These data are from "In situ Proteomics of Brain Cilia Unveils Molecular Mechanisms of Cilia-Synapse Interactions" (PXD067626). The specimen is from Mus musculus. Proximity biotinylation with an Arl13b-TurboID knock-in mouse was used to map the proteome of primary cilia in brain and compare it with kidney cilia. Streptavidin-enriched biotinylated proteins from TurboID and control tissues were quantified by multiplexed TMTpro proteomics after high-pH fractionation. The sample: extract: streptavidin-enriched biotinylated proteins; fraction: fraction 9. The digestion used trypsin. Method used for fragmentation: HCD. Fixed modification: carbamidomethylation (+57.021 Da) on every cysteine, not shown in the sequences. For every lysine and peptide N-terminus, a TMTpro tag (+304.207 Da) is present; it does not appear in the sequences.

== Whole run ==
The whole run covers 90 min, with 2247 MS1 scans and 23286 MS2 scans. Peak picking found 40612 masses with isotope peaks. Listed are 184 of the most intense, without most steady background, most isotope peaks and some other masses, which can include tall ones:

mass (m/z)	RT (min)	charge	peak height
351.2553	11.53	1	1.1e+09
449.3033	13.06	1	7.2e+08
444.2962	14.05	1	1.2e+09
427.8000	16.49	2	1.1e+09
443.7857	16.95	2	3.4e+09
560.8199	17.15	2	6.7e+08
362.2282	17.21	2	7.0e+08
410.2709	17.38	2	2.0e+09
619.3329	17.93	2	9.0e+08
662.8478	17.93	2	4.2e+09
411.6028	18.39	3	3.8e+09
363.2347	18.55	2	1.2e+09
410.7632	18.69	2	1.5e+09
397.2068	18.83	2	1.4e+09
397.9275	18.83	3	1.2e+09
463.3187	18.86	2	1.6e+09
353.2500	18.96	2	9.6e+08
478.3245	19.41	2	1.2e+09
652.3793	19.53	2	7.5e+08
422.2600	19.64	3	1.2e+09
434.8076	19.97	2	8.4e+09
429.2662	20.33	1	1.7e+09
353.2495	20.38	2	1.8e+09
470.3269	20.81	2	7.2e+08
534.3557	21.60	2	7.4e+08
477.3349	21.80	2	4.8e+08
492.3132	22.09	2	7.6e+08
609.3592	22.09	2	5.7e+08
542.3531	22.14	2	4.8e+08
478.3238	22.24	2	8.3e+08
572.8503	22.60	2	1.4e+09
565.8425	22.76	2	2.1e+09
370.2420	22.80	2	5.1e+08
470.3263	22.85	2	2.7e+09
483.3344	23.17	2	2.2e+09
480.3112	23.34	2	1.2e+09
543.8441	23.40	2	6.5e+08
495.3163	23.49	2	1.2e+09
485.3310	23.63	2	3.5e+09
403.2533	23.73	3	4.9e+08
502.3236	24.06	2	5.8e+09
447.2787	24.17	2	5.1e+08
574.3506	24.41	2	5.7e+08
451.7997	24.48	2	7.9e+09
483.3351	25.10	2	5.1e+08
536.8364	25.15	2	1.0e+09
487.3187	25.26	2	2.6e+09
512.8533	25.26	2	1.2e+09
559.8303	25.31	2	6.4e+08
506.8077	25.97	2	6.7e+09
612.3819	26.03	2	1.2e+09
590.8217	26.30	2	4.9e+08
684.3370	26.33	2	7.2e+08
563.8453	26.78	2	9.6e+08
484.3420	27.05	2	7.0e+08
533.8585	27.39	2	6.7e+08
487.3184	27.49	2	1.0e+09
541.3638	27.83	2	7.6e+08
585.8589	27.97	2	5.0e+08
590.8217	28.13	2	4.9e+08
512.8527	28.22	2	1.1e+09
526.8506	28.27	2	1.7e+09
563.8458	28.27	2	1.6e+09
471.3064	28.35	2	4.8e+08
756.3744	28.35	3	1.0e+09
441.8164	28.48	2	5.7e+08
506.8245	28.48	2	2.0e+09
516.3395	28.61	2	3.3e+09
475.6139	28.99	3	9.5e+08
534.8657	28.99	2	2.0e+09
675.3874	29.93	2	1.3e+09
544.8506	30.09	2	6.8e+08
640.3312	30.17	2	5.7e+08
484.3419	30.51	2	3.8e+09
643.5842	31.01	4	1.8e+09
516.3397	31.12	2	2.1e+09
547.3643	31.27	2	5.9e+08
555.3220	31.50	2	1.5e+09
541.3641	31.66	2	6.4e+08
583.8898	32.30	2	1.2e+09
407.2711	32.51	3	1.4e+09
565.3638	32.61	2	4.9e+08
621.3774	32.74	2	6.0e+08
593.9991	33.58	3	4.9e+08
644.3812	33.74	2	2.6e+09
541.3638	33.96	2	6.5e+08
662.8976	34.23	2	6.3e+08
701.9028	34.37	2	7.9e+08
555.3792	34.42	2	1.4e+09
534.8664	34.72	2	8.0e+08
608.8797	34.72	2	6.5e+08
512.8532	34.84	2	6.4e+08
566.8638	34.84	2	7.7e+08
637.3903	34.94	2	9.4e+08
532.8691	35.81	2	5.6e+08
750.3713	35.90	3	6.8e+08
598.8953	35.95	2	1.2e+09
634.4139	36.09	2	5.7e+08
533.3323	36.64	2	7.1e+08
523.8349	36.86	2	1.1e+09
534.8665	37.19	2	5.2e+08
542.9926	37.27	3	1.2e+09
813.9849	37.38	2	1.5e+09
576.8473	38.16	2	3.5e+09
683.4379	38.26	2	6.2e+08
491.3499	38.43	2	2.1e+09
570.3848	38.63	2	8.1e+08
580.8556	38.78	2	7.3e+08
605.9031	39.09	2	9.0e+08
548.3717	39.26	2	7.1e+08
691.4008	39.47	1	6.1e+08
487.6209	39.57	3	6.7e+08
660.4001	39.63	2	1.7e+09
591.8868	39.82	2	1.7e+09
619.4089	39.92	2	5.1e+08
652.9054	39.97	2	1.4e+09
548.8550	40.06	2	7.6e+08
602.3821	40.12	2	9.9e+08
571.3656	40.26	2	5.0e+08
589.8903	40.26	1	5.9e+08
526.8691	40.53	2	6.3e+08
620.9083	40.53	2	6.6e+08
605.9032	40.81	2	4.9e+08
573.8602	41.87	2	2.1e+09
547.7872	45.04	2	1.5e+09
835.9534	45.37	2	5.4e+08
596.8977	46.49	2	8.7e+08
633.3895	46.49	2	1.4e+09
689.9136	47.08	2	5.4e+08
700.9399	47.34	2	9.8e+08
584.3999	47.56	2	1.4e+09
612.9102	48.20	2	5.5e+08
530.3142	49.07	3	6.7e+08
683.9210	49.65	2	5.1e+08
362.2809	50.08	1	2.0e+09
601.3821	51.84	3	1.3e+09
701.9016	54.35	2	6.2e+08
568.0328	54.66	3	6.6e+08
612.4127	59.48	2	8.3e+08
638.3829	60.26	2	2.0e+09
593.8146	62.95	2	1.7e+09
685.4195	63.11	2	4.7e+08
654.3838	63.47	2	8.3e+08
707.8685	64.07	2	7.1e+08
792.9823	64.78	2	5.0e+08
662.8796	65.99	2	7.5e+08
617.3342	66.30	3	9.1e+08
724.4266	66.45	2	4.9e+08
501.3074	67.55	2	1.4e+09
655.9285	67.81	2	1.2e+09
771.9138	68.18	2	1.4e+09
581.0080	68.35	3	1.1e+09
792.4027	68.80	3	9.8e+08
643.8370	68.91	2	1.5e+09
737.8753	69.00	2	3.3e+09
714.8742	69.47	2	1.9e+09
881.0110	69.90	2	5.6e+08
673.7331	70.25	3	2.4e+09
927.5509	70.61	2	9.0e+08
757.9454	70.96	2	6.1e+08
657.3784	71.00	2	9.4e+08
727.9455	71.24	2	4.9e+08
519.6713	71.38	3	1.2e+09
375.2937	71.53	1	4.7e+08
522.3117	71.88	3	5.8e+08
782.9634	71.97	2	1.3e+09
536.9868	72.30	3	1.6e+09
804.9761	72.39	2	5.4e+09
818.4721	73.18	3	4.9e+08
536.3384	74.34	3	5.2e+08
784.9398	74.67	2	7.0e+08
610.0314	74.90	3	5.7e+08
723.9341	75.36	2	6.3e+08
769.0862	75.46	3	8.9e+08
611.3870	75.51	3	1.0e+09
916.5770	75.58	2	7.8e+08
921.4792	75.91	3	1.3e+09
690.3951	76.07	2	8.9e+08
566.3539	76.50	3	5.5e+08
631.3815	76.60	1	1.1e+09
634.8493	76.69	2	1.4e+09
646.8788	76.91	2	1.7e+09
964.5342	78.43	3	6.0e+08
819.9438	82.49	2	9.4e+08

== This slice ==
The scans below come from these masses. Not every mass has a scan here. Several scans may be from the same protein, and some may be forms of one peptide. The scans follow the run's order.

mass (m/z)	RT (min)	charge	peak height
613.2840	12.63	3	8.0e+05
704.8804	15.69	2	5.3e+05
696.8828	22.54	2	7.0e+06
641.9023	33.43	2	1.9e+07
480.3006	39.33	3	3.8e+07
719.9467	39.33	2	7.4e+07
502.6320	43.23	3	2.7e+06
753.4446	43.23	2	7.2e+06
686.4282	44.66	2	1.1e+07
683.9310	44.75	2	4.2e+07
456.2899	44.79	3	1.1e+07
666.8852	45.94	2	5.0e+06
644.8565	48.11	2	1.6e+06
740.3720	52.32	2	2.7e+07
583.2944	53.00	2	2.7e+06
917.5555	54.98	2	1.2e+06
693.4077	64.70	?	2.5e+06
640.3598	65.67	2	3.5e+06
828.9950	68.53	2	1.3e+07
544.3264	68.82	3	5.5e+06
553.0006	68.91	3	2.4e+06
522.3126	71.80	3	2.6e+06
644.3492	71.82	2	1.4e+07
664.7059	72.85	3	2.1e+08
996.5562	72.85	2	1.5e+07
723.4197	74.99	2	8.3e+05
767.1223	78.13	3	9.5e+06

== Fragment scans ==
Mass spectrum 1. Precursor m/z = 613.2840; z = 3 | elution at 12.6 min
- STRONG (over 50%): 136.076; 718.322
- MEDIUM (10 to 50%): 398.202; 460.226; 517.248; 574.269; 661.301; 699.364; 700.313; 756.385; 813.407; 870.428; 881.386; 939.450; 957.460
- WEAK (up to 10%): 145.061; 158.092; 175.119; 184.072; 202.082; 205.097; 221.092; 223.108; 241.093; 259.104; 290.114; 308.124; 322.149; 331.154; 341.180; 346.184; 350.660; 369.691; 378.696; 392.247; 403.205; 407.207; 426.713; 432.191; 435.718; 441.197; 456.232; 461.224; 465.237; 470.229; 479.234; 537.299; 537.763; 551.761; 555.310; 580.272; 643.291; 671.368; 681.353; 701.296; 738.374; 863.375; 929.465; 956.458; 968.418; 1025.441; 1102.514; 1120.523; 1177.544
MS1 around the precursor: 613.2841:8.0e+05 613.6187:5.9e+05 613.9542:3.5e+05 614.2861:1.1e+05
Ranking:
1) SYGSGGGSYGSGGGGGGGR 99%
Matched peaks:
- y1, 175.119
- y4, 346.184
- y5, 403.205
- y6, 460.226
- y7, 517.248
- y8, 574.269
- y9, 661.301
- y9(2+), 331.154
- y10, 718.322
- y11, 881.386
- y11(2+), 441.197
- y12, 968.418
- y13, 1025.441
- b1, 392.247
- b2, 555.310
- b4, 699.364
- b5, 756.385
- b6, 813.407
- b7, 870.428
- b8, 957.460
- b9, 1120.523
- b10, 1177.544
- y1-NH3, 158.092
- y9-H2O, 643.291
- y9-H2O(2+), 322.149
- y10-H2O, 700.313
- y10-NH3, 701.296
- y10-H2O(2+), 350.660
- y11-H2O, 863.375
- y11-H2O(2+), 432.191
- b2-H2O, 537.299
- b4-H2O, 681.353
- b5-H2O, 738.374
- b8-H2O, 939.450
- b9-H2O, 1102.514
- a4, 671.368
- a8, 929.465
- int. GS, 145.061
- int. GSG-H2O, 184.072
- int. GSG, 202.082
- int. YG, 221.092
- int. GSGG, 259.104
- int. YGS-H2O, 290.114
- int. YGS, 308.124
- immonium Y, 136.076

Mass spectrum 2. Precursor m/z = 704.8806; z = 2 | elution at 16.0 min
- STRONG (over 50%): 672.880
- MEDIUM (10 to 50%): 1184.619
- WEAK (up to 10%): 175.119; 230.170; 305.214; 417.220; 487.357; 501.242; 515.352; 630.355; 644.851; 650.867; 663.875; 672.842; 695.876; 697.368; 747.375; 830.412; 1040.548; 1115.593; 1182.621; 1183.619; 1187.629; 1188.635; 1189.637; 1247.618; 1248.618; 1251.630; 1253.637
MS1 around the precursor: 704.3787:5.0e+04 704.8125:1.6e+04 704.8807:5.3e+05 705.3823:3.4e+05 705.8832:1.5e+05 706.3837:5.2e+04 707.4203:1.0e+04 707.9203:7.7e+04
Ranking:
1) PIM(ox)QTTGNAR 85%
2) none of these 15%
Matched peaks:
- y1, 175.119
- y4, 417.220
- y7, 747.375
- b2, 515.352
- y5-NH3, 501.242
- y8-CH4SO, 830.412
- a2, 487.357
- prec-CH4SO(2+), 672.880
- prec-H2O(2+), 695.876
- whole tag, 305.214

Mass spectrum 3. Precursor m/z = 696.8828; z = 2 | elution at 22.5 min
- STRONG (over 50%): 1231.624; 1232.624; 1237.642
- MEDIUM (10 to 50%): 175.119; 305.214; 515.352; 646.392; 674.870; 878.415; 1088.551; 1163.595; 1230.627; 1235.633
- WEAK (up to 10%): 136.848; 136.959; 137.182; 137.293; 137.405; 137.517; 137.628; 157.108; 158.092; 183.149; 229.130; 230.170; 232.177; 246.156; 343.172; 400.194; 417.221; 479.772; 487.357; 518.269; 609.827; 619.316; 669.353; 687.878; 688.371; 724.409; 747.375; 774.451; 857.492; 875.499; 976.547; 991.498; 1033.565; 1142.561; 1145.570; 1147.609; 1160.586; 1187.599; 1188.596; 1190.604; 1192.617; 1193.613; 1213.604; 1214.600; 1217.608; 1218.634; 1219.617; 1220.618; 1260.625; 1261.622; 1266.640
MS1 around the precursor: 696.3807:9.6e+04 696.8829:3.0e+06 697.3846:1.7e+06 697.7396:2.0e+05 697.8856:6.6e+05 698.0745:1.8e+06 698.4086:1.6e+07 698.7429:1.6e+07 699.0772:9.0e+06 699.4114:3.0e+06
Relative to scan 2, this peptide measures about 16.00 Da lighter. The peaks in common include that scan's b2, y1, y4 and y7.
Ranking:
1) PIMQTTGNAR 99%
Matched peaks:
- y1, 175.119
- y2, 246.156
- y4, 417.221
- y5, 518.269
- y6, 619.316
- y7, 747.375
- y8, 878.415
- y9, 991.498
- b2, 515.352
- b3, 646.392
- b4, 774.451
- b5, 875.499
- b6, 976.547
- b7, 1033.565
- b8, 1147.609
- y1-H2O, 157.108
- y1-NH3, 158.092
- y2-NH3, 229.130
- y3-NH3, 343.172
- y4-NH3, 400.194
- b5-H2O, 857.492
- a2, 487.357
- prec-H2O(2+), 687.878
- prec-NH3(2+), 688.371
- whole tag, 305.214

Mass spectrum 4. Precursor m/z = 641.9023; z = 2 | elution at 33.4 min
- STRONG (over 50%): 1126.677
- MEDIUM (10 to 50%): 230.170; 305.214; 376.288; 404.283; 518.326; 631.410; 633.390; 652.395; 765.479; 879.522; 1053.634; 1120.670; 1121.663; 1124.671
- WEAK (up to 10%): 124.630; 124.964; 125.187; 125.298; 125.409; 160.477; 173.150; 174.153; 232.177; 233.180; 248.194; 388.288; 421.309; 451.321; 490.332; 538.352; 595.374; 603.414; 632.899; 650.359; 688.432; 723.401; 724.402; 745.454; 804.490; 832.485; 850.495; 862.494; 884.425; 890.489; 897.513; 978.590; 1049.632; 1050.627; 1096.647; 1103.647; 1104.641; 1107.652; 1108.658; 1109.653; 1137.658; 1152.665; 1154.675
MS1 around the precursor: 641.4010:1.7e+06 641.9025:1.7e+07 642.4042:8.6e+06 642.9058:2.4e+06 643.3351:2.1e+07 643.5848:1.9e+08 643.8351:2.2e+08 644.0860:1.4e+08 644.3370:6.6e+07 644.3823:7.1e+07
Ranking:
1) VNLGGSK 99%
Matched peaks:
- y1, 451.321
- y2, 538.352
- y3, 595.374
- y4, 652.395
- y5, 765.479
- y6, 879.522
- b1, 404.283
- b2, 518.326
- b3, 631.410
- b4, 688.432
- b5, 745.454
- b6, 832.485
- y6-NH3, 862.494
- a1, 376.288
- a2, 490.332
- a3, 603.414
- a6, 804.490
- prec-H2O(2+), 632.899
- prec-NH3(2+), 633.390
- whole tag, 305.214

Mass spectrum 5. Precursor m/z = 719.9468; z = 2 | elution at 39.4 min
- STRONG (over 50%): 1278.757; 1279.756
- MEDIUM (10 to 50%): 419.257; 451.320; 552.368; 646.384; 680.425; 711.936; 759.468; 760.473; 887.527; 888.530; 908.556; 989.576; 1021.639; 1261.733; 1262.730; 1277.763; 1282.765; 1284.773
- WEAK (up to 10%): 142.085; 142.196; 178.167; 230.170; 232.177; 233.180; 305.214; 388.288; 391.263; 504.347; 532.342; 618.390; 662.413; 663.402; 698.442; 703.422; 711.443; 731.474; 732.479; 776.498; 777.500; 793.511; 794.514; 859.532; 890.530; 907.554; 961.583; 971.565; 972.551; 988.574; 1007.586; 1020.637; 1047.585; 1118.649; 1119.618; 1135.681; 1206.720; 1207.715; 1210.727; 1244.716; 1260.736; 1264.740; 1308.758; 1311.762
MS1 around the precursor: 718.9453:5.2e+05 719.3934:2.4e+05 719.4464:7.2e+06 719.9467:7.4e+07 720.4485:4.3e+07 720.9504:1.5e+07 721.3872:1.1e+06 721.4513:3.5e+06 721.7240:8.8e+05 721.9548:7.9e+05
Ranking:
1) NQVLQTK 98%
Matched peaks:
- y1, 451.320
- y2, 552.368
- y3, 680.425
- y4, 793.511
- y6, 1020.637
- b1, 419.257
- b3, 646.384
- b4, 759.468
- b5, 887.527
- b6, 988.574
- y3-H2O, 662.413
- y3-NH3, 663.402
- a1, 391.263
- a3, 618.390
- a4, 731.474
- a5, 859.532
- whole tag, 305.214

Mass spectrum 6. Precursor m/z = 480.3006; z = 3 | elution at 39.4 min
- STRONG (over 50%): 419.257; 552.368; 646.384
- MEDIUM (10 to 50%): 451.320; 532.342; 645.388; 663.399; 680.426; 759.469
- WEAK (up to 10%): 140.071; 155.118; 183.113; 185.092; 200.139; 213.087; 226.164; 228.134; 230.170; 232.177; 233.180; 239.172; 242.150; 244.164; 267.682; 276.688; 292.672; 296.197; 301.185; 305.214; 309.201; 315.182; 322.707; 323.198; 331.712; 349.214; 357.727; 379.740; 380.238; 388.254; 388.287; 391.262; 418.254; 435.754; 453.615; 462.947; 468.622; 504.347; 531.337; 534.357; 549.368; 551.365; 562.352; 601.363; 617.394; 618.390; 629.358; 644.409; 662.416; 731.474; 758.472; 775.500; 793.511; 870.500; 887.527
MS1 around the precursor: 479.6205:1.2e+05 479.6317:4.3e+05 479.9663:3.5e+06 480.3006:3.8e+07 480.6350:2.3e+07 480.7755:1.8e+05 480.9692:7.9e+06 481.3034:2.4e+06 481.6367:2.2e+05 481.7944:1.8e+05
The same neutral mass as scan 5, at another charge and at about the same time. Recurring here: scan 5's b1, b3, b4, b5, y1, y2, y3 and y4.
Ranking:
1) NQVLQTK 98%
Matched peaks:
- y1, 451.320
- y1(2+), 226.164
- y2, 552.368
- y2(2+), 276.688
- y3, 680.426
- y4, 793.511
- b1, 419.257
- b3, 646.384
- b4, 759.469
- b5, 887.527
- y2-H2O, 534.357
- y2-H2O(2+), 267.682
- y3-H2O, 662.416
- y3-NH3, 663.399
- y3-H2O(2+), 331.712
- y4-H2O, 775.500
- y4-H2O(2+), 388.254
- b3-NH3, 629.358
- b5-NH3, 870.500
- a1, 391.262
- a3, 618.390
- a4, 731.474
- int. QV-CO, 200.139
- int. QV, 228.134
- int. LQ, 242.150
- whole tag, 305.214

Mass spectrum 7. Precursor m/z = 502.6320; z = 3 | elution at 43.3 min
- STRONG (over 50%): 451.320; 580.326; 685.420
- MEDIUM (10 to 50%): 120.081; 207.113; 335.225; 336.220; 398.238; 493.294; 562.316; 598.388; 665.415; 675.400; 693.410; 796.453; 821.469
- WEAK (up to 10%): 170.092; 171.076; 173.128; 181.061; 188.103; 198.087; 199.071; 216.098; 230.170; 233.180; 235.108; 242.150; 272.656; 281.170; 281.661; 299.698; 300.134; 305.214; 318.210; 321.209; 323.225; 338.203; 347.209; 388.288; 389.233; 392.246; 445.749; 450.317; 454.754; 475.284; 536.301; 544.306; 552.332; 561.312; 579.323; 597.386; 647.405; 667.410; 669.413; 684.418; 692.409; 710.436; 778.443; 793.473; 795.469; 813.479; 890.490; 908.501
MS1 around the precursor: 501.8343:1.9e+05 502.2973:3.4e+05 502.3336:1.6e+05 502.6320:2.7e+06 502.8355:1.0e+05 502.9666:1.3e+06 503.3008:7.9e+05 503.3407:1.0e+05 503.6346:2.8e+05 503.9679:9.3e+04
Ranking:
1) STSIQSFK 99%
Matched peaks:
- y1, 451.320
- y2, 598.388
- y2(2+), 299.698
- y3, 685.420
- y4, 813.479
- b1, 392.246
- b2, 493.294
- b3, 580.326
- b4, 693.410
- b5, 821.469
- b6, 908.501
- y3-H2O, 667.410
- y4-H2O, 795.469
- y4-NH3, 796.453
- y4-H2O(2+), 398.238
- b2-H2O, 475.284
- b3-H2O, 562.316
- b4-H2O, 675.400
- b6-H2O, 890.490
- a3, 552.332
- a4, 665.415
- a5, 793.473
- int. QS-CO, 188.103
- int. QS-H2O, 198.087
- int. SF-CO, 207.113
- int. QS, 216.098
- int. SF, 235.108
- int. IQ, 242.150
- immonium F, 120.081
- whole tag, 305.214

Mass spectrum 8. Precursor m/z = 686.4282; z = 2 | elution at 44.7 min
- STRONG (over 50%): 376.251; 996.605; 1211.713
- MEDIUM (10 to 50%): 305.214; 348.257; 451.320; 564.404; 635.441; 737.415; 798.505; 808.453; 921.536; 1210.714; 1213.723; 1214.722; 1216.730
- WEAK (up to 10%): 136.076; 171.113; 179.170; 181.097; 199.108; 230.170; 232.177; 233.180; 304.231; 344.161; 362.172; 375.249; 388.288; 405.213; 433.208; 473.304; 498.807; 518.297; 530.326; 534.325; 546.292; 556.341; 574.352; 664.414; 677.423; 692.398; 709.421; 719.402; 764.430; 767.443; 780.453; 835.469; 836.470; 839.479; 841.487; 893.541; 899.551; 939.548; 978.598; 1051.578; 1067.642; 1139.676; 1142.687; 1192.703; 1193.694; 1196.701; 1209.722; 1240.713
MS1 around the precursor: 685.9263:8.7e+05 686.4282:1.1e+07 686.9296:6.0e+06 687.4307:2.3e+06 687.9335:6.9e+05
Ranking:
1) APTYALK 99%
Matched peaks:
- y1, 451.320
- y2, 564.404
- y3, 635.441
- y4, 798.505
- y5, 899.551
- y6, 996.605
- y6(2+), 498.807
- b1, 376.251
- b2, 473.304
- b3, 574.352
- b4, 737.415
- b5, 808.453
- b6, 921.536
- y6-H2O, 978.598
- b3-H2O, 556.341
- b4-H2O, 719.402
- a1, 348.257
- a4, 709.421
- a5, 780.453
- a6, 893.541
- prec-H2O(2+), 677.423
- int. PT-CO, 171.113
- int. PT-H2O, 181.097
- int. PT, 199.108
- int. PTY-H2O, 344.161
- int. PTY, 362.172
- int. PTYA, 433.208
- int. PTYAL, 546.292
- immonium Y, 136.076
- whole tag, 305.214

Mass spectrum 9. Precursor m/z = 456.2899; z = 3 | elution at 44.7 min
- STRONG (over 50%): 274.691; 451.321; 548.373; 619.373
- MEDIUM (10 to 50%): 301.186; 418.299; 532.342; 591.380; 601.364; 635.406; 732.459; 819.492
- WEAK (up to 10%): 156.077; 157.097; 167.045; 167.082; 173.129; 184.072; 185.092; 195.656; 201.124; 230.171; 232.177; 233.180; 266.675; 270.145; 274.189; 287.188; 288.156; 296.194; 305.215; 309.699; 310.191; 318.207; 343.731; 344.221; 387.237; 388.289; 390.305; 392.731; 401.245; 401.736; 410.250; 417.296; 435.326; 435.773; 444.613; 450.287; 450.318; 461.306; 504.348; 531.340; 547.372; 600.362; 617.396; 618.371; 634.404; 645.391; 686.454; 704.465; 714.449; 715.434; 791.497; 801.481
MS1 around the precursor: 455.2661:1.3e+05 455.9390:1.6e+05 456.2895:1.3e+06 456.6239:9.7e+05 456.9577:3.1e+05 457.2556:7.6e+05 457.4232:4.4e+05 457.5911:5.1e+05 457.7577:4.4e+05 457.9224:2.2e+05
Ranking:
1) INSLSPK 99%
Matched peaks:
- y1, 451.321
- y2, 548.373
- y2(2+), 274.691
- y3, 635.406
- y3(2+), 318.207
- b1, 418.299
- b2, 532.342
- b3, 619.373
- b4, 732.459
- b5, 819.492
- y3-H2O, 617.396
- b3-H2O, 601.364
- b4-H2O, 714.449
- b4-NH3, 715.434
- b5-H2O, 801.481
- a1, 390.305
- a2, 504.348
- a3, 591.380
- a4, 704.465
- a5, 791.497
- prec-H2O(3+), 450.287
- int. SP-CO, 157.097
- int. SP-H2O, 167.082
- int. SL-CO, 173.129
- int. SP, 185.092
- int. SL, 201.124
- int. SLS-H2O, 270.145
- int. SLS, 288.156
- whole tag, 305.215

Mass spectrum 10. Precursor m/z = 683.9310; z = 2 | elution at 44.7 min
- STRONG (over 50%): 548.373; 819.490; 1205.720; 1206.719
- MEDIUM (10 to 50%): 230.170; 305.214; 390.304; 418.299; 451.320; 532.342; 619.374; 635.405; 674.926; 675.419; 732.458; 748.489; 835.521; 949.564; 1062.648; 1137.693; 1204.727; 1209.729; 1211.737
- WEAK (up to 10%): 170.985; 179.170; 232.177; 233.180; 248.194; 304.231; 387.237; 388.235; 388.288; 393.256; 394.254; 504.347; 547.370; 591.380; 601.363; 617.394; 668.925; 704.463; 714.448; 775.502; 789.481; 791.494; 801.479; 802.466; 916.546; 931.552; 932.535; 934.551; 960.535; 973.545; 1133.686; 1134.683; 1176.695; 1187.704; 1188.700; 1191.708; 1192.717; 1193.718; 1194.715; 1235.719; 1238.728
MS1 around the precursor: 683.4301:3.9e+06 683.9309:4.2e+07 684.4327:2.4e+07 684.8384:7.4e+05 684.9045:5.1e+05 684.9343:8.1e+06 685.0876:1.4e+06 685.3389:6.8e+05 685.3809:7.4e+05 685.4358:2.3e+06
Same neutral mass as scan 9, at another charge and at about the same time. Recurring here: that scan's b1, b2, b3, b4, b5, y1, y2 and y3.
Ranking:
1) INSLSPK 99%
Matched peaks:
- y1, 451.320
- y2, 548.373
- y3, 635.405
- y4, 748.489
- y5, 835.521
- y6, 949.564
- b1, 418.299
- b2, 532.342
- b3, 619.374
- b4, 732.458
- b5, 819.490
- b6, 916.546
- y3-H2O, 617.394
- y6-H2O, 931.552
- y6-NH3, 932.535
- b3-H2O, 601.363
- b4-H2O, 714.448
- b5-H2O, 801.479
- b5-NH3, 802.466
- a1, 390.304
- a2, 504.347
- a3, 591.380
- a4, 704.463
- a5, 791.494
- prec-H2O(2+), 674.926
- prec-NH3(2+), 675.419
- whole tag, 305.214

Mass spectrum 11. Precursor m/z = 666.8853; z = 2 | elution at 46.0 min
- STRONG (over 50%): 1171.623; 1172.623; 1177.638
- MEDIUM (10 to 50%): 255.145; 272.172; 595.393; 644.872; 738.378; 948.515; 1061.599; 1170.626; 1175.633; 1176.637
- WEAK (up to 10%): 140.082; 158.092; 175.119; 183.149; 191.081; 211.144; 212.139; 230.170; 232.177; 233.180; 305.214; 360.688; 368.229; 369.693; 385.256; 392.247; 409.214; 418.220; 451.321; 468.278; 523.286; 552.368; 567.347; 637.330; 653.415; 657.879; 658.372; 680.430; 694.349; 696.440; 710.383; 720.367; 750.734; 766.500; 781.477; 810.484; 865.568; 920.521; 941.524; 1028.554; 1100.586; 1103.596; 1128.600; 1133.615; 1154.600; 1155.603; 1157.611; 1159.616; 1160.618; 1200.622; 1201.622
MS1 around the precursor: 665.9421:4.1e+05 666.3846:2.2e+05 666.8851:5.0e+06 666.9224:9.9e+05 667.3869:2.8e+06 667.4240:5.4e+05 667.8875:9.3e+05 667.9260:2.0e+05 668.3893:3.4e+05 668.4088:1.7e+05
Ranking:
1) SMNTPILPR 99%
Matched peaks:
- y1, 175.119
- y2, 272.172
- y3, 385.256
- y5, 595.393
- y6, 696.440
- y7, 810.484
- y8, 941.524
- b1, 392.247
- b2, 523.286
- b3, 637.330
- b4, 738.378
- b6, 948.515
- b7, 1061.599
- y1-NH3, 158.092
- y2-NH3, 255.145
- y3-NH3, 368.229
- b4-H2O, 720.367
- a4, 710.383
- a6, 920.521
- prec-H2O(2+), 657.879
- prec-NH3(2+), 658.372
- whole tag, 305.214

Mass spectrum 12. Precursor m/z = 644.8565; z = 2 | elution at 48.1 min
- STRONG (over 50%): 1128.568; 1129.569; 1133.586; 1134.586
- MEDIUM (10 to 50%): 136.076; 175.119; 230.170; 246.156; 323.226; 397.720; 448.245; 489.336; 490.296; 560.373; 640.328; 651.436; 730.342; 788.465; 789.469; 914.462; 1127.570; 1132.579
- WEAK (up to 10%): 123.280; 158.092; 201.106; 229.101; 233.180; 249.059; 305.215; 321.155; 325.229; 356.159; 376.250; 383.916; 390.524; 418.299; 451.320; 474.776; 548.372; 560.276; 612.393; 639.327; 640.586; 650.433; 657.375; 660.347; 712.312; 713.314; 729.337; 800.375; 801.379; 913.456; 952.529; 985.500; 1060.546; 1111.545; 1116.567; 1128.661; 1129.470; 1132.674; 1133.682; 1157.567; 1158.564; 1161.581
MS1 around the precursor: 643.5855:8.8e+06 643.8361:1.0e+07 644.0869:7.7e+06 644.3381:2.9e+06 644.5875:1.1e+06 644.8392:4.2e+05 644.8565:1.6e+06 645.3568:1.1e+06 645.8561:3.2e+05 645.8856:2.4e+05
Ranking:
1) ALAPMYYR 98%
Matched peaks:
- y1, 175.119
- y5, 729.337
- y6, 800.375
- y7, 913.456
- b1, 376.250
- b2, 489.336
- b3, 560.373
- b5, 788.465
- y1-NH3, 158.092
- y2-NH3, 321.155
- y5-NH3, 712.312
- immonium Y, 136.076
- whole tag, 305.215

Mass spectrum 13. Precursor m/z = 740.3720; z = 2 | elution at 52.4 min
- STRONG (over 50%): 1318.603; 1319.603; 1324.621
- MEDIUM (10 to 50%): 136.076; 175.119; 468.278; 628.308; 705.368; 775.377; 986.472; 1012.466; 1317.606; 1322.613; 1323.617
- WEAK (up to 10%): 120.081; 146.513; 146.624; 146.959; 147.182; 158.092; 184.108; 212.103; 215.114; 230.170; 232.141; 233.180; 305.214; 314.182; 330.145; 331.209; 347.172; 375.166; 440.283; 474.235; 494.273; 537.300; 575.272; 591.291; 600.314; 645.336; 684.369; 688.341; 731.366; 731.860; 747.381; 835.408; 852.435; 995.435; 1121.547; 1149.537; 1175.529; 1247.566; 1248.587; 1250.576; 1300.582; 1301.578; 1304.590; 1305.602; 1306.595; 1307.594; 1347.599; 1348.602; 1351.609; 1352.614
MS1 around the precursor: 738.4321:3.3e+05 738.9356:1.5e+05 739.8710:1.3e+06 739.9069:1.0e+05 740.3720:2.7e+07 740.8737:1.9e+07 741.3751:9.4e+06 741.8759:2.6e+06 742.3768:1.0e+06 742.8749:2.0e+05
Ranking:
1) YCFPNYVGR 99%
Matched peaks:
- y1, 175.119
- y2, 232.141
- y3, 331.209
- y4, 494.273
- y6, 705.368
- y7, 852.435
- y8, 1012.466
- b1, 468.278
- b2, 628.308
- b3, 775.377
- b5, 986.472
- b6, 1149.537
- y1-NH3, 158.092
- y2-NH3, 215.114
- y3-NH3, 314.182
- y5-NH3, 591.291
- y6-NH3, 688.341
- y7-NH3, 835.408
- y8-NH3, 995.435
- a1, 440.283
- a2, 600.314
- a3, 747.381
- a6, 1121.547
- prec-H2O(2+), 731.366
- prec-NH3(2+), 731.860
- int. PNY, 375.166
- int. PNYV, 474.235
- immonium F, 120.081
- immonium Y, 136.076
- whole tag, 305.214

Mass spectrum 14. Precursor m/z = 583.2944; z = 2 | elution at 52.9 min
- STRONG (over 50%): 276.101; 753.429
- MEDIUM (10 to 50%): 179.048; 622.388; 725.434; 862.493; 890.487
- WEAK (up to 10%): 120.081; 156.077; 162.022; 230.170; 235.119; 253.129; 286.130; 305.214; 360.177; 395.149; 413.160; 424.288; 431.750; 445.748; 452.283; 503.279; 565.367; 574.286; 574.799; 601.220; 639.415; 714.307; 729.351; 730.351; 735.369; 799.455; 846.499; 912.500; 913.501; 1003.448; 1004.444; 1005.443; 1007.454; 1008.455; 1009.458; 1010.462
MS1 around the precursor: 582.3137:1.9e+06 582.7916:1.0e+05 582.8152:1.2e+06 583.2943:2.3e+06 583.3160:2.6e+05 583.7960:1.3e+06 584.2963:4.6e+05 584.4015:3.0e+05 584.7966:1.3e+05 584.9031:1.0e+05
Ranking:
1) FLGMHPC 99%
Matched peaks:
- y1, 179.048
- y2, 276.101
- y3, 413.160
- y5, 601.220
- y6, 714.307
- b1, 452.283
- b2, 565.367
- b3, 622.388
- b4, 753.429
- b5, 890.487
- b5(2+), 445.748
- y3-H2O, 395.149
- a1, 424.288
- a4, 725.434
- a5, 862.493
- prec-H2O(2+), 574.286
- int. HP, 235.119
- immonium F, 120.081
- whole tag, 305.214

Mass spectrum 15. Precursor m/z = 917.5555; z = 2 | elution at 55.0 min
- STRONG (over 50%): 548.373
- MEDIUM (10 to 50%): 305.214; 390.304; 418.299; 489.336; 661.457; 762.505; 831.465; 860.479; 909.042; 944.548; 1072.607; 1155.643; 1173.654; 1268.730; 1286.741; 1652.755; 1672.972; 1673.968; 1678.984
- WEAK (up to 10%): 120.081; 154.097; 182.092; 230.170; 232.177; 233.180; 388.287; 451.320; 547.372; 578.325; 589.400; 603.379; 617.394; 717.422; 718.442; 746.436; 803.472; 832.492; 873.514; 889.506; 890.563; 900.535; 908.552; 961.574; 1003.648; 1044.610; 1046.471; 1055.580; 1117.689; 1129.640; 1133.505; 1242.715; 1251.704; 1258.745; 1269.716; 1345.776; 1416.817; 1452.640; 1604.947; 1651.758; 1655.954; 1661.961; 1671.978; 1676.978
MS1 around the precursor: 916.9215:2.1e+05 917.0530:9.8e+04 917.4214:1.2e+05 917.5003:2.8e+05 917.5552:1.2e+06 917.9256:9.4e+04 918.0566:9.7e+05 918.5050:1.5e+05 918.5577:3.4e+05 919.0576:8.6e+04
Ranking:
1) LANNNLQTLPK 99%
Matched peaks:
- y1, 451.320
- y2, 548.373
- y3, 661.457
- y4, 762.505
- y5, 890.563
- y6, 1003.648
- y7, 1117.689
- y9, 1345.776
- y10, 1416.817
- b1, 418.299
- b2, 489.336
- b3, 603.379
- b4, 717.422
- b5, 831.465
- b6, 944.548
- b7, 1072.607
- b8, 1173.654
- b9, 1286.741
- b7-NH3, 1055.580
- b8-H2O, 1155.643
- b9-H2O, 1268.730
- b9-NH3, 1269.716
- a1, 390.304
- a5, 803.472
- a7, 1044.610
- a9, 1258.745
- prec-H2O(2+), 908.552
- prec-NH3(2+), 909.042
- whole tag, 305.214

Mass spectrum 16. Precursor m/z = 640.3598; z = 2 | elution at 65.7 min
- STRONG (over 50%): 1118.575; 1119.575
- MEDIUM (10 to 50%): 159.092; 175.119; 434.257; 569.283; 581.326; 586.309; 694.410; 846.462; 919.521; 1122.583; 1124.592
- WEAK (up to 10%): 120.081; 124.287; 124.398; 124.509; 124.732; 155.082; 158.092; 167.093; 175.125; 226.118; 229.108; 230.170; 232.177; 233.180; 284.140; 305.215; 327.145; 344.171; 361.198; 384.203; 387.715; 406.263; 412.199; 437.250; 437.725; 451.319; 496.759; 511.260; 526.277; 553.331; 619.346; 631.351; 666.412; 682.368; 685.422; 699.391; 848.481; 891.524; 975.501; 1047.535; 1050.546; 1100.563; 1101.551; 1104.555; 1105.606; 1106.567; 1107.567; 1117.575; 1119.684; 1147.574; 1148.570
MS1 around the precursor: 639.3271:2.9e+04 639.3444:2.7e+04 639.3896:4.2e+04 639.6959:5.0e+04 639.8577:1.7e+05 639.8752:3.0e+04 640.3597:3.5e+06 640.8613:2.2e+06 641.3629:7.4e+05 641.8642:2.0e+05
Ranking:
1) EFLPGAWR 99%
Matched peaks:
- y1, 175.119
- y2, 361.198
- y5, 586.309
- y6, 699.391
- y7, 846.462
- b1, 434.257
- b2, 581.326
- b3, 694.410
- b5, 848.481
- b6, 919.521
- b7, 1105.606
- y1-NH3, 158.092
- y2-NH3, 344.171
- y5-NH3, 569.283
- y6-NH3, 682.368
- a1, 406.263
- a2, 553.331
- a3, 666.412
- a6, 891.524
- prec-H2O(2+), 631.351
- int. PGA, 226.118
- int. PGAW, 412.199
- immonium F, 120.081
- immonium W, 159.092
- whole tag, 305.215

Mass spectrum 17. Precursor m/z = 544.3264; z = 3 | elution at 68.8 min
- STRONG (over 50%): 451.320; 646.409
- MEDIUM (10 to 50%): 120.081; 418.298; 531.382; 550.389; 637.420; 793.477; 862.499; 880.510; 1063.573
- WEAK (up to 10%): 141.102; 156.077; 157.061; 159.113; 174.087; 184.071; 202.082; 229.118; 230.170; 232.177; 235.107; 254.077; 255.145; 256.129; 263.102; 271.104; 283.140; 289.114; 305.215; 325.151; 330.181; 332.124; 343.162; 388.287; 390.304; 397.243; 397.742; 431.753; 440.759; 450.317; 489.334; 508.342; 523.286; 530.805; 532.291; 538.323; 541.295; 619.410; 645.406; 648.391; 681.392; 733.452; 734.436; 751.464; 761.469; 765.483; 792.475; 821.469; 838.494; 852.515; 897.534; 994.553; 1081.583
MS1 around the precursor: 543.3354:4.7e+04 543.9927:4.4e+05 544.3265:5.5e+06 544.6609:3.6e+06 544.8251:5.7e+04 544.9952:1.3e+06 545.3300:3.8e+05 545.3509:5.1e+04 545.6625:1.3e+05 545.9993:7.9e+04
Ranking:
1) LIDFSNSVK 99%
Matched peaks:
- y1, 451.320
- y2, 550.389
- y3, 637.420
- y4, 751.464
- y5, 838.494
- b1, 418.298
- b2, 531.382
- b3, 646.409
- b4, 793.477
- b5, 880.510
- b6, 994.553
- b7, 1081.583
- y3-H2O, 619.410
- y4-H2O, 733.452
- y4-NH3, 734.436
- y5-NH3, 821.469
- b5-H2O, 862.499
- b7-H2O, 1063.573
- a1, 390.304
- a4, 765.483
- a5, 852.515
- prec-H2O(3+), 538.323
- int. SN-CO, 174.087
- int. SN-H2O, 184.071
- int. SN, 202.082
- int. ID, 229.118
- int. FS, 235.107
- int. DF, 263.102
- int. SNS-H2O, 271.104
- int. SNS, 289.114
- immonium F, 120.081
- whole tag, 305.215

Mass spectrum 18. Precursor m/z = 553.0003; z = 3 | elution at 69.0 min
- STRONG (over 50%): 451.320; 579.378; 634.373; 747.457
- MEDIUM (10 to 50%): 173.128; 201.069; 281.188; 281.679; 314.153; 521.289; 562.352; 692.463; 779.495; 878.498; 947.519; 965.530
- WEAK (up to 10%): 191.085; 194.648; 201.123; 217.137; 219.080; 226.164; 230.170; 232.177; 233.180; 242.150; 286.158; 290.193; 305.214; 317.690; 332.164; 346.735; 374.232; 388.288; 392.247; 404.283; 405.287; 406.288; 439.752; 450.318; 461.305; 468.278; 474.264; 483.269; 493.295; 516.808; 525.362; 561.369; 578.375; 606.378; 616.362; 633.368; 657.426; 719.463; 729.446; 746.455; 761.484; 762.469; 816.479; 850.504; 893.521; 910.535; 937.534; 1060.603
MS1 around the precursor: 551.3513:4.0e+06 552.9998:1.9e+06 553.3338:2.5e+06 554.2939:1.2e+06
Ranking:
1) SEILMSLQK 99%
Matched peaks:
- y1, 451.320
- y1(2+), 226.164
- y2, 579.378
- y2(2+), 290.193
- y3, 692.463
- y3(2+), 346.735
- y4, 779.495
- y5, 910.535
- b1, 392.247
- b2, 521.289
- b3, 634.373
- b4, 747.457
- b5, 878.498
- b6, 965.530
- y2-H2O, 561.369
- y2-NH3, 562.352
- y2-NH3(2+), 281.679
- y4-H2O, 761.484
- y4-NH3, 762.469
- b3-H2O, 616.362
- b4-H2O, 729.446
- b6-H2O, 947.519
- b7-H2O, 1060.603
- a2, 493.295
- a3, 606.378
- a4, 719.463
- a5, 850.504
- a6, 937.534
- int. SL-CO, 173.128
- int. MS-CO, 191.085
- int. MS-H2O, 201.069
- int. SL, 201.123
- int. MS, 219.080
- int. LQ, 242.150
- int. LMS-H2O, 314.153
- int. LMS, 332.164
- whole tag, 305.214

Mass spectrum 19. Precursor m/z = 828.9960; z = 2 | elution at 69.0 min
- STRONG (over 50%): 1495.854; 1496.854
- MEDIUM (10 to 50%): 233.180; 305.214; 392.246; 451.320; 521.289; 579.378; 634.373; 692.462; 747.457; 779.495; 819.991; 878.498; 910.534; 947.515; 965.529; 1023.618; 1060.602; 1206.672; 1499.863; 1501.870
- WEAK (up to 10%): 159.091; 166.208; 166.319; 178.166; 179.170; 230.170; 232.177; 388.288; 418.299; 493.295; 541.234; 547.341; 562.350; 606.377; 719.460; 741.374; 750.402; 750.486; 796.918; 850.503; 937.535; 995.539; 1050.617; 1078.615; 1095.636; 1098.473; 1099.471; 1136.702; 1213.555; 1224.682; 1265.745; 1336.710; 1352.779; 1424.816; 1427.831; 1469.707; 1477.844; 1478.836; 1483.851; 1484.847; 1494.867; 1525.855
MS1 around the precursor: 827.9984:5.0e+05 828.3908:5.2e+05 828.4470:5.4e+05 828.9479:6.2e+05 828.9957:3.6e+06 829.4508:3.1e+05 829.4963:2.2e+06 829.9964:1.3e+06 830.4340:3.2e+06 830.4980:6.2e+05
Same neutral mass as scan 18, at another charge and at about the same time. Recurring here: that scan's b4, b5, b6, y1, y2, y3, y4 and y5.
Ranking:
1) SEILMSLQK 99%
Matched peaks:
- y1, 451.320
- y2, 579.378
- y3, 692.462
- y4, 779.495
- y5, 910.534
- y6, 1023.618
- y7, 1136.702
- y8, 1265.745
- b1, 392.246
- b2, 521.289
- b3, 634.373
- b4, 747.457
- b5, 878.498
- b6, 965.529
- b7, 1078.615
- b8, 1206.672
- y2-NH3, 562.350
- b6-H2O, 947.515
- b7-H2O, 1060.602
- a2, 493.295
- a3, 606.377
- a4, 719.460
- a5, 850.503
- a6, 937.535
- a7, 1050.617
- prec-H2O(2+), 819.991
- whole tag, 305.214

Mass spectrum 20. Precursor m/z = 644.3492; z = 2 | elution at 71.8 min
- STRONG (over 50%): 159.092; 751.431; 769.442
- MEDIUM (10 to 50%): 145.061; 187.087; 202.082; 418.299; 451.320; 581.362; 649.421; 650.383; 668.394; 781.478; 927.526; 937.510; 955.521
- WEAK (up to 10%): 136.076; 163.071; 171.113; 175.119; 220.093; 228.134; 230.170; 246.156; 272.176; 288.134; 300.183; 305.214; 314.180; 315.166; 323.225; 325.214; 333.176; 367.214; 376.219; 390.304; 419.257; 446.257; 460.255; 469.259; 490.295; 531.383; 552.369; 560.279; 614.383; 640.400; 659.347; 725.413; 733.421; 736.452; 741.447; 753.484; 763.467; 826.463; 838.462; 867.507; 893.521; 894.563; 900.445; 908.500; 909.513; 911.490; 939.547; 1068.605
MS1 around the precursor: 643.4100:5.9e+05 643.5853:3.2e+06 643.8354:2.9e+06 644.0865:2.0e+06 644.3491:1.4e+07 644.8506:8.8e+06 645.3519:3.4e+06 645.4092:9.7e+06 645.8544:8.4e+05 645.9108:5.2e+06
Ranking:
1) LYSTWIGGS 99%
Matched peaks:
- y2, 163.071
- y3, 220.093
- y4, 333.176
- b1, 418.299
- b2, 581.362
- b3, 668.394
- b4, 769.442
- b5, 955.521
- b6, 1068.605
- y2-H2O, 145.061
- y3-H2O, 202.082
- y4-H2O, 315.166
- b3-H2O, 650.383
- b4-H2O, 751.431
- b5-H2O, 937.510
- a1, 390.304
- a3, 640.400
- a4, 741.447
- a5, 927.526
- int. IG, 171.113
- int. IGG, 228.134
- int. TW, 288.134
- immonium Y, 136.076
- immonium W, 159.092
- whole tag, 305.214

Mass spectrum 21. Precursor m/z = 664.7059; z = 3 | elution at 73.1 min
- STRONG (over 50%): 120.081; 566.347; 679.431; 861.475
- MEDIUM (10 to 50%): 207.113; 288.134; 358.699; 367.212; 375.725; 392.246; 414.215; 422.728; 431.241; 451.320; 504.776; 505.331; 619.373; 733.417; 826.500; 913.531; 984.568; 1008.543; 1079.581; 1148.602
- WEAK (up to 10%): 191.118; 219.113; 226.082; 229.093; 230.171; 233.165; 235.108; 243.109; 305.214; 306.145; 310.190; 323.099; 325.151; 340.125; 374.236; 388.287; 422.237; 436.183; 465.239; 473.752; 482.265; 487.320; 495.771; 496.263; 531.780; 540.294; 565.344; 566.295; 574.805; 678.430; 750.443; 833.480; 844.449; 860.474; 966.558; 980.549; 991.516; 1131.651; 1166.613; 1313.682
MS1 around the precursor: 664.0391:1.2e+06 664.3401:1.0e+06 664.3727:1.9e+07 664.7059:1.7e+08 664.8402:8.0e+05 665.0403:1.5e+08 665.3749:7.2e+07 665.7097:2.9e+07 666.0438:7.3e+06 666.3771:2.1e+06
Ranking:
1) SLNNQFASFIDK 99%
Matched peaks:
- y1, 451.320
- y2, 566.347
- y3, 679.431
- y4, 826.500
- y5, 913.531
- y6, 984.568
- b1, 392.246
- b2, 505.331
- b3, 619.373
- b4, 733.417
- b5, 861.475
- b6, 1008.543
- b7, 1079.581
- b8, 1166.613
- b9, 1313.682
- y6-H2O, 966.558
- b2-H2O, 487.320
- b5-NH3, 844.449
- b6-NH3, 991.516
- b8-H2O, 1148.602
- a5, 833.480
- a6, 980.549
- int. FA-CO, 191.118
- int. SF-CO, 207.113
- int. FA, 219.113
- int. NN, 229.093
- int. SF, 235.108
- int. NQ, 243.109
- int. FAS-H2O, 288.134
- int. FAS, 306.145
- immonium F, 120.081
- whole tag, 305.214

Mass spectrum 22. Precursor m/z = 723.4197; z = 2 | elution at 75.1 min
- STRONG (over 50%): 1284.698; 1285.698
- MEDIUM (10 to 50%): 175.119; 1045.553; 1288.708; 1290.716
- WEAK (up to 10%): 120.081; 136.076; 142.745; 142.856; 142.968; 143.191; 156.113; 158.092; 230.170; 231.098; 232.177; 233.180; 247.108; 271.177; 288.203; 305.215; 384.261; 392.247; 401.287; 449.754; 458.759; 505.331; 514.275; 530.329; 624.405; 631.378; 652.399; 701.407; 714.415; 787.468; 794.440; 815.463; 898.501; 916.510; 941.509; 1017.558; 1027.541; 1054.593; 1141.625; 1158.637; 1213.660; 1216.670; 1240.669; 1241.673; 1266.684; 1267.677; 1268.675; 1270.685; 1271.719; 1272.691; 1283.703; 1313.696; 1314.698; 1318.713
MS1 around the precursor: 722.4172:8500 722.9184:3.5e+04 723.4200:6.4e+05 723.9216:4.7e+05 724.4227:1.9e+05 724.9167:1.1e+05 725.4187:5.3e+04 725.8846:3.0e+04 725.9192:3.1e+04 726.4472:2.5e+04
Ranking:
1) SLFYTELLR 99%
Matched peaks:
- y1, 175.119
- y2, 288.203
- y3, 401.287
- y4, 530.329
- y5, 631.378
- y6, 794.440
- y7, 941.509
- y8, 1054.593
- b1, 392.247
- b2, 505.331
- b3, 652.399
- b4, 815.463
- b5, 916.510
- b6, 1045.553
- b7, 1158.637
- b8, 1271.719
- y1-NH3, 158.092
- y2-NH3, 271.177
- y3-NH3, 384.261
- b5-H2O, 898.501
- b6-H2O, 1027.541
- a3, 624.405
- a4, 787.468
- a6, 1017.558
- prec-H2O(2+), 714.415
- immonium F, 120.081
- immonium Y, 136.076
- whole tag, 305.215

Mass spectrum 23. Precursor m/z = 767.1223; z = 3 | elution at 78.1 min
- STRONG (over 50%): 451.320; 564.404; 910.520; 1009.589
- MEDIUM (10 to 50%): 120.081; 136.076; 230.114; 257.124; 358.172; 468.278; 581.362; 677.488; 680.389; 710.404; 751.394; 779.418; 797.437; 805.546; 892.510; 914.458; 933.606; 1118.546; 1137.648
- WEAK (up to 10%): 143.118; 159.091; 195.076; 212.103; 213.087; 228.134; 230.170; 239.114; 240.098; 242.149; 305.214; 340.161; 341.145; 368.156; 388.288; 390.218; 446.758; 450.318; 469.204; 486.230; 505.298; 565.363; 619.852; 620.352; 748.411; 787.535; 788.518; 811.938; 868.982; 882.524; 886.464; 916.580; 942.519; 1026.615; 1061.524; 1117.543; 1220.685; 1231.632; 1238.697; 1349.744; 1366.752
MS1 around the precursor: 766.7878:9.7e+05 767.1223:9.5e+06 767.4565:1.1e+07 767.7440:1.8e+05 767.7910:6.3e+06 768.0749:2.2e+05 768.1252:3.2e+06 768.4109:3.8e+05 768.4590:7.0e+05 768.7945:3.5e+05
Ranking:
1) YLESLVQTQQQLIK 99%
Matched peaks:
- y1, 451.320
- y2, 564.404
- y3, 677.488
- y4, 805.546
- y5, 933.606
- b1, 468.278
- b2, 581.362
- b3, 710.404
- b4, 797.437
- b5, 910.520
- b6, 1009.589
- b7, 1137.648
- b8, 1238.697
- b9, 1366.752
- y4-H2O, 787.535
- y4-NH3, 788.518
- y5-NH3, 916.580
- b4-H2O, 779.418
- b5-H2O, 892.510
- b8-H2O, 1220.685
- a5, 882.524
- int. QT-H2O, 212.103
- int. VQ, 228.134
- int. QT, 230.114
- int. QL, 242.149
- int. QQ, 257.124
- int. QTQ-H2O, 340.161
- int. QTQ, 358.172
- int. QTQQ, 486.230
- immonium Y, 136.076
- whole tag, 305.214

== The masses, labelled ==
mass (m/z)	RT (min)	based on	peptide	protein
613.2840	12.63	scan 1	SYGSGGGSYGSGGGGGGGR	KRT1 of Homo sapiens (or a close relative), a contaminant
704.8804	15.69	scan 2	PIM(ox)QTTGNAR	Nceh1
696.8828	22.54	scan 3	PIMQTTGNAR	Nceh1
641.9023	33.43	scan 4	VNLGGSK	KRT1 of Homo sapiens (or a close relative), a contaminant
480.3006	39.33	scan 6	NQVLQTK	KRT1 of Homo sapiens (or a close relative), a contaminant
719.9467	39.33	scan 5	NQVLQTK	KRT1 of Homo sapiens (or a close relative), a contaminant
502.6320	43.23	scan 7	STSIQSFK	Pls3
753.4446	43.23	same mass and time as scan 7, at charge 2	STSIQSFK	Pls3
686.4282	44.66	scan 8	APTYALK	Baiap3
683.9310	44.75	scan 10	INSLSPK	Lgi1
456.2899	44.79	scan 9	INSLSPK	Lgi1
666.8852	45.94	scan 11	SMNTPILPR	Nceh1
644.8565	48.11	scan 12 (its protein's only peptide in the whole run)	ALAPMYYR	Rab22a (rests on one peptide)
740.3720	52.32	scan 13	YCFPNYVGR	Actr1b (or a close relative)
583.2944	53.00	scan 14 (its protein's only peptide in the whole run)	FLGMHPC	Copg1 (rests on one peptide)
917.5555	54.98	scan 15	LANNNLQTLPK	Lgi1
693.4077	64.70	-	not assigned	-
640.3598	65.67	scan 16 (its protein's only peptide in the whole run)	EFLPGAWR	Chka (rests on one peptide)
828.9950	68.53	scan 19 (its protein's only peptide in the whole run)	SEILMSLQK	Heatr5b (rests on one peptide)
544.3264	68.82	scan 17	LIDFSNSVK	Pls3
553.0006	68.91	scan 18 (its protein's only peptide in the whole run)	SEILMSLQK	Heatr5b (rests on one peptide)
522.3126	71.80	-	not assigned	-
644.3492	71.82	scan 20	LYSTWIGGS	Actr1b (or a close relative)
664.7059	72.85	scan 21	SLNNQFASFIDK	KRT1 of Homo sapiens (or a close relative), a contaminant
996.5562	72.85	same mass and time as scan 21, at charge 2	SLNNQFASFIDK	KRT1 of Homo sapiens (or a close relative), a contaminant
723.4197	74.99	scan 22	SLFYTELLR	Baiap3
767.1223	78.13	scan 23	YLESLVQTQQQLIK	Snx2

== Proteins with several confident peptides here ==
- Scans 1, 4, 5, 6 and 21: 4 peptides of Keratin, type II cytoskeletal 1 (KRT1, P04264, Homo sapiens), a common contaminant. These scans cover residues 68-74, 186-197, 205-211 and 531-549 of its 644 residues. 1 of the peptides could also come from a close relative.
- Scans 2, 3 and 11: 2 peptides of Neutral cholesterol ester hydrolase 1 (Nceh1, Q8BLF1). These scans cover residues 237-245 and 302-311 of its 408 residues.
- Scans 7 and 17: 2 peptides of Plastin-3 (Pls3, B1AX58). These scans cover residues 298-306 and 547-554 of its 639 residues.
- Scans 8 and 22: 2 peptides of BAI1-associated protein 3 (Baiap3, Q80TT2). These scans cover residues 155-161 and 740-748 of its 1150 residues.
- Scans 9, 10 and 15: 2 peptides of Leucine-rich glioma-inactivated protein 1 (Lgi1, Q9JIA1). These scans cover residues 146-156 and 211-217 of its 557 residues.
- Scans 13 and 20: 2 peptides of Beta-centractin (Actr1b, Q8R5C5). These scans cover residues 33-41 and 337-345 of its 376 residues. Each could also come from a close relative.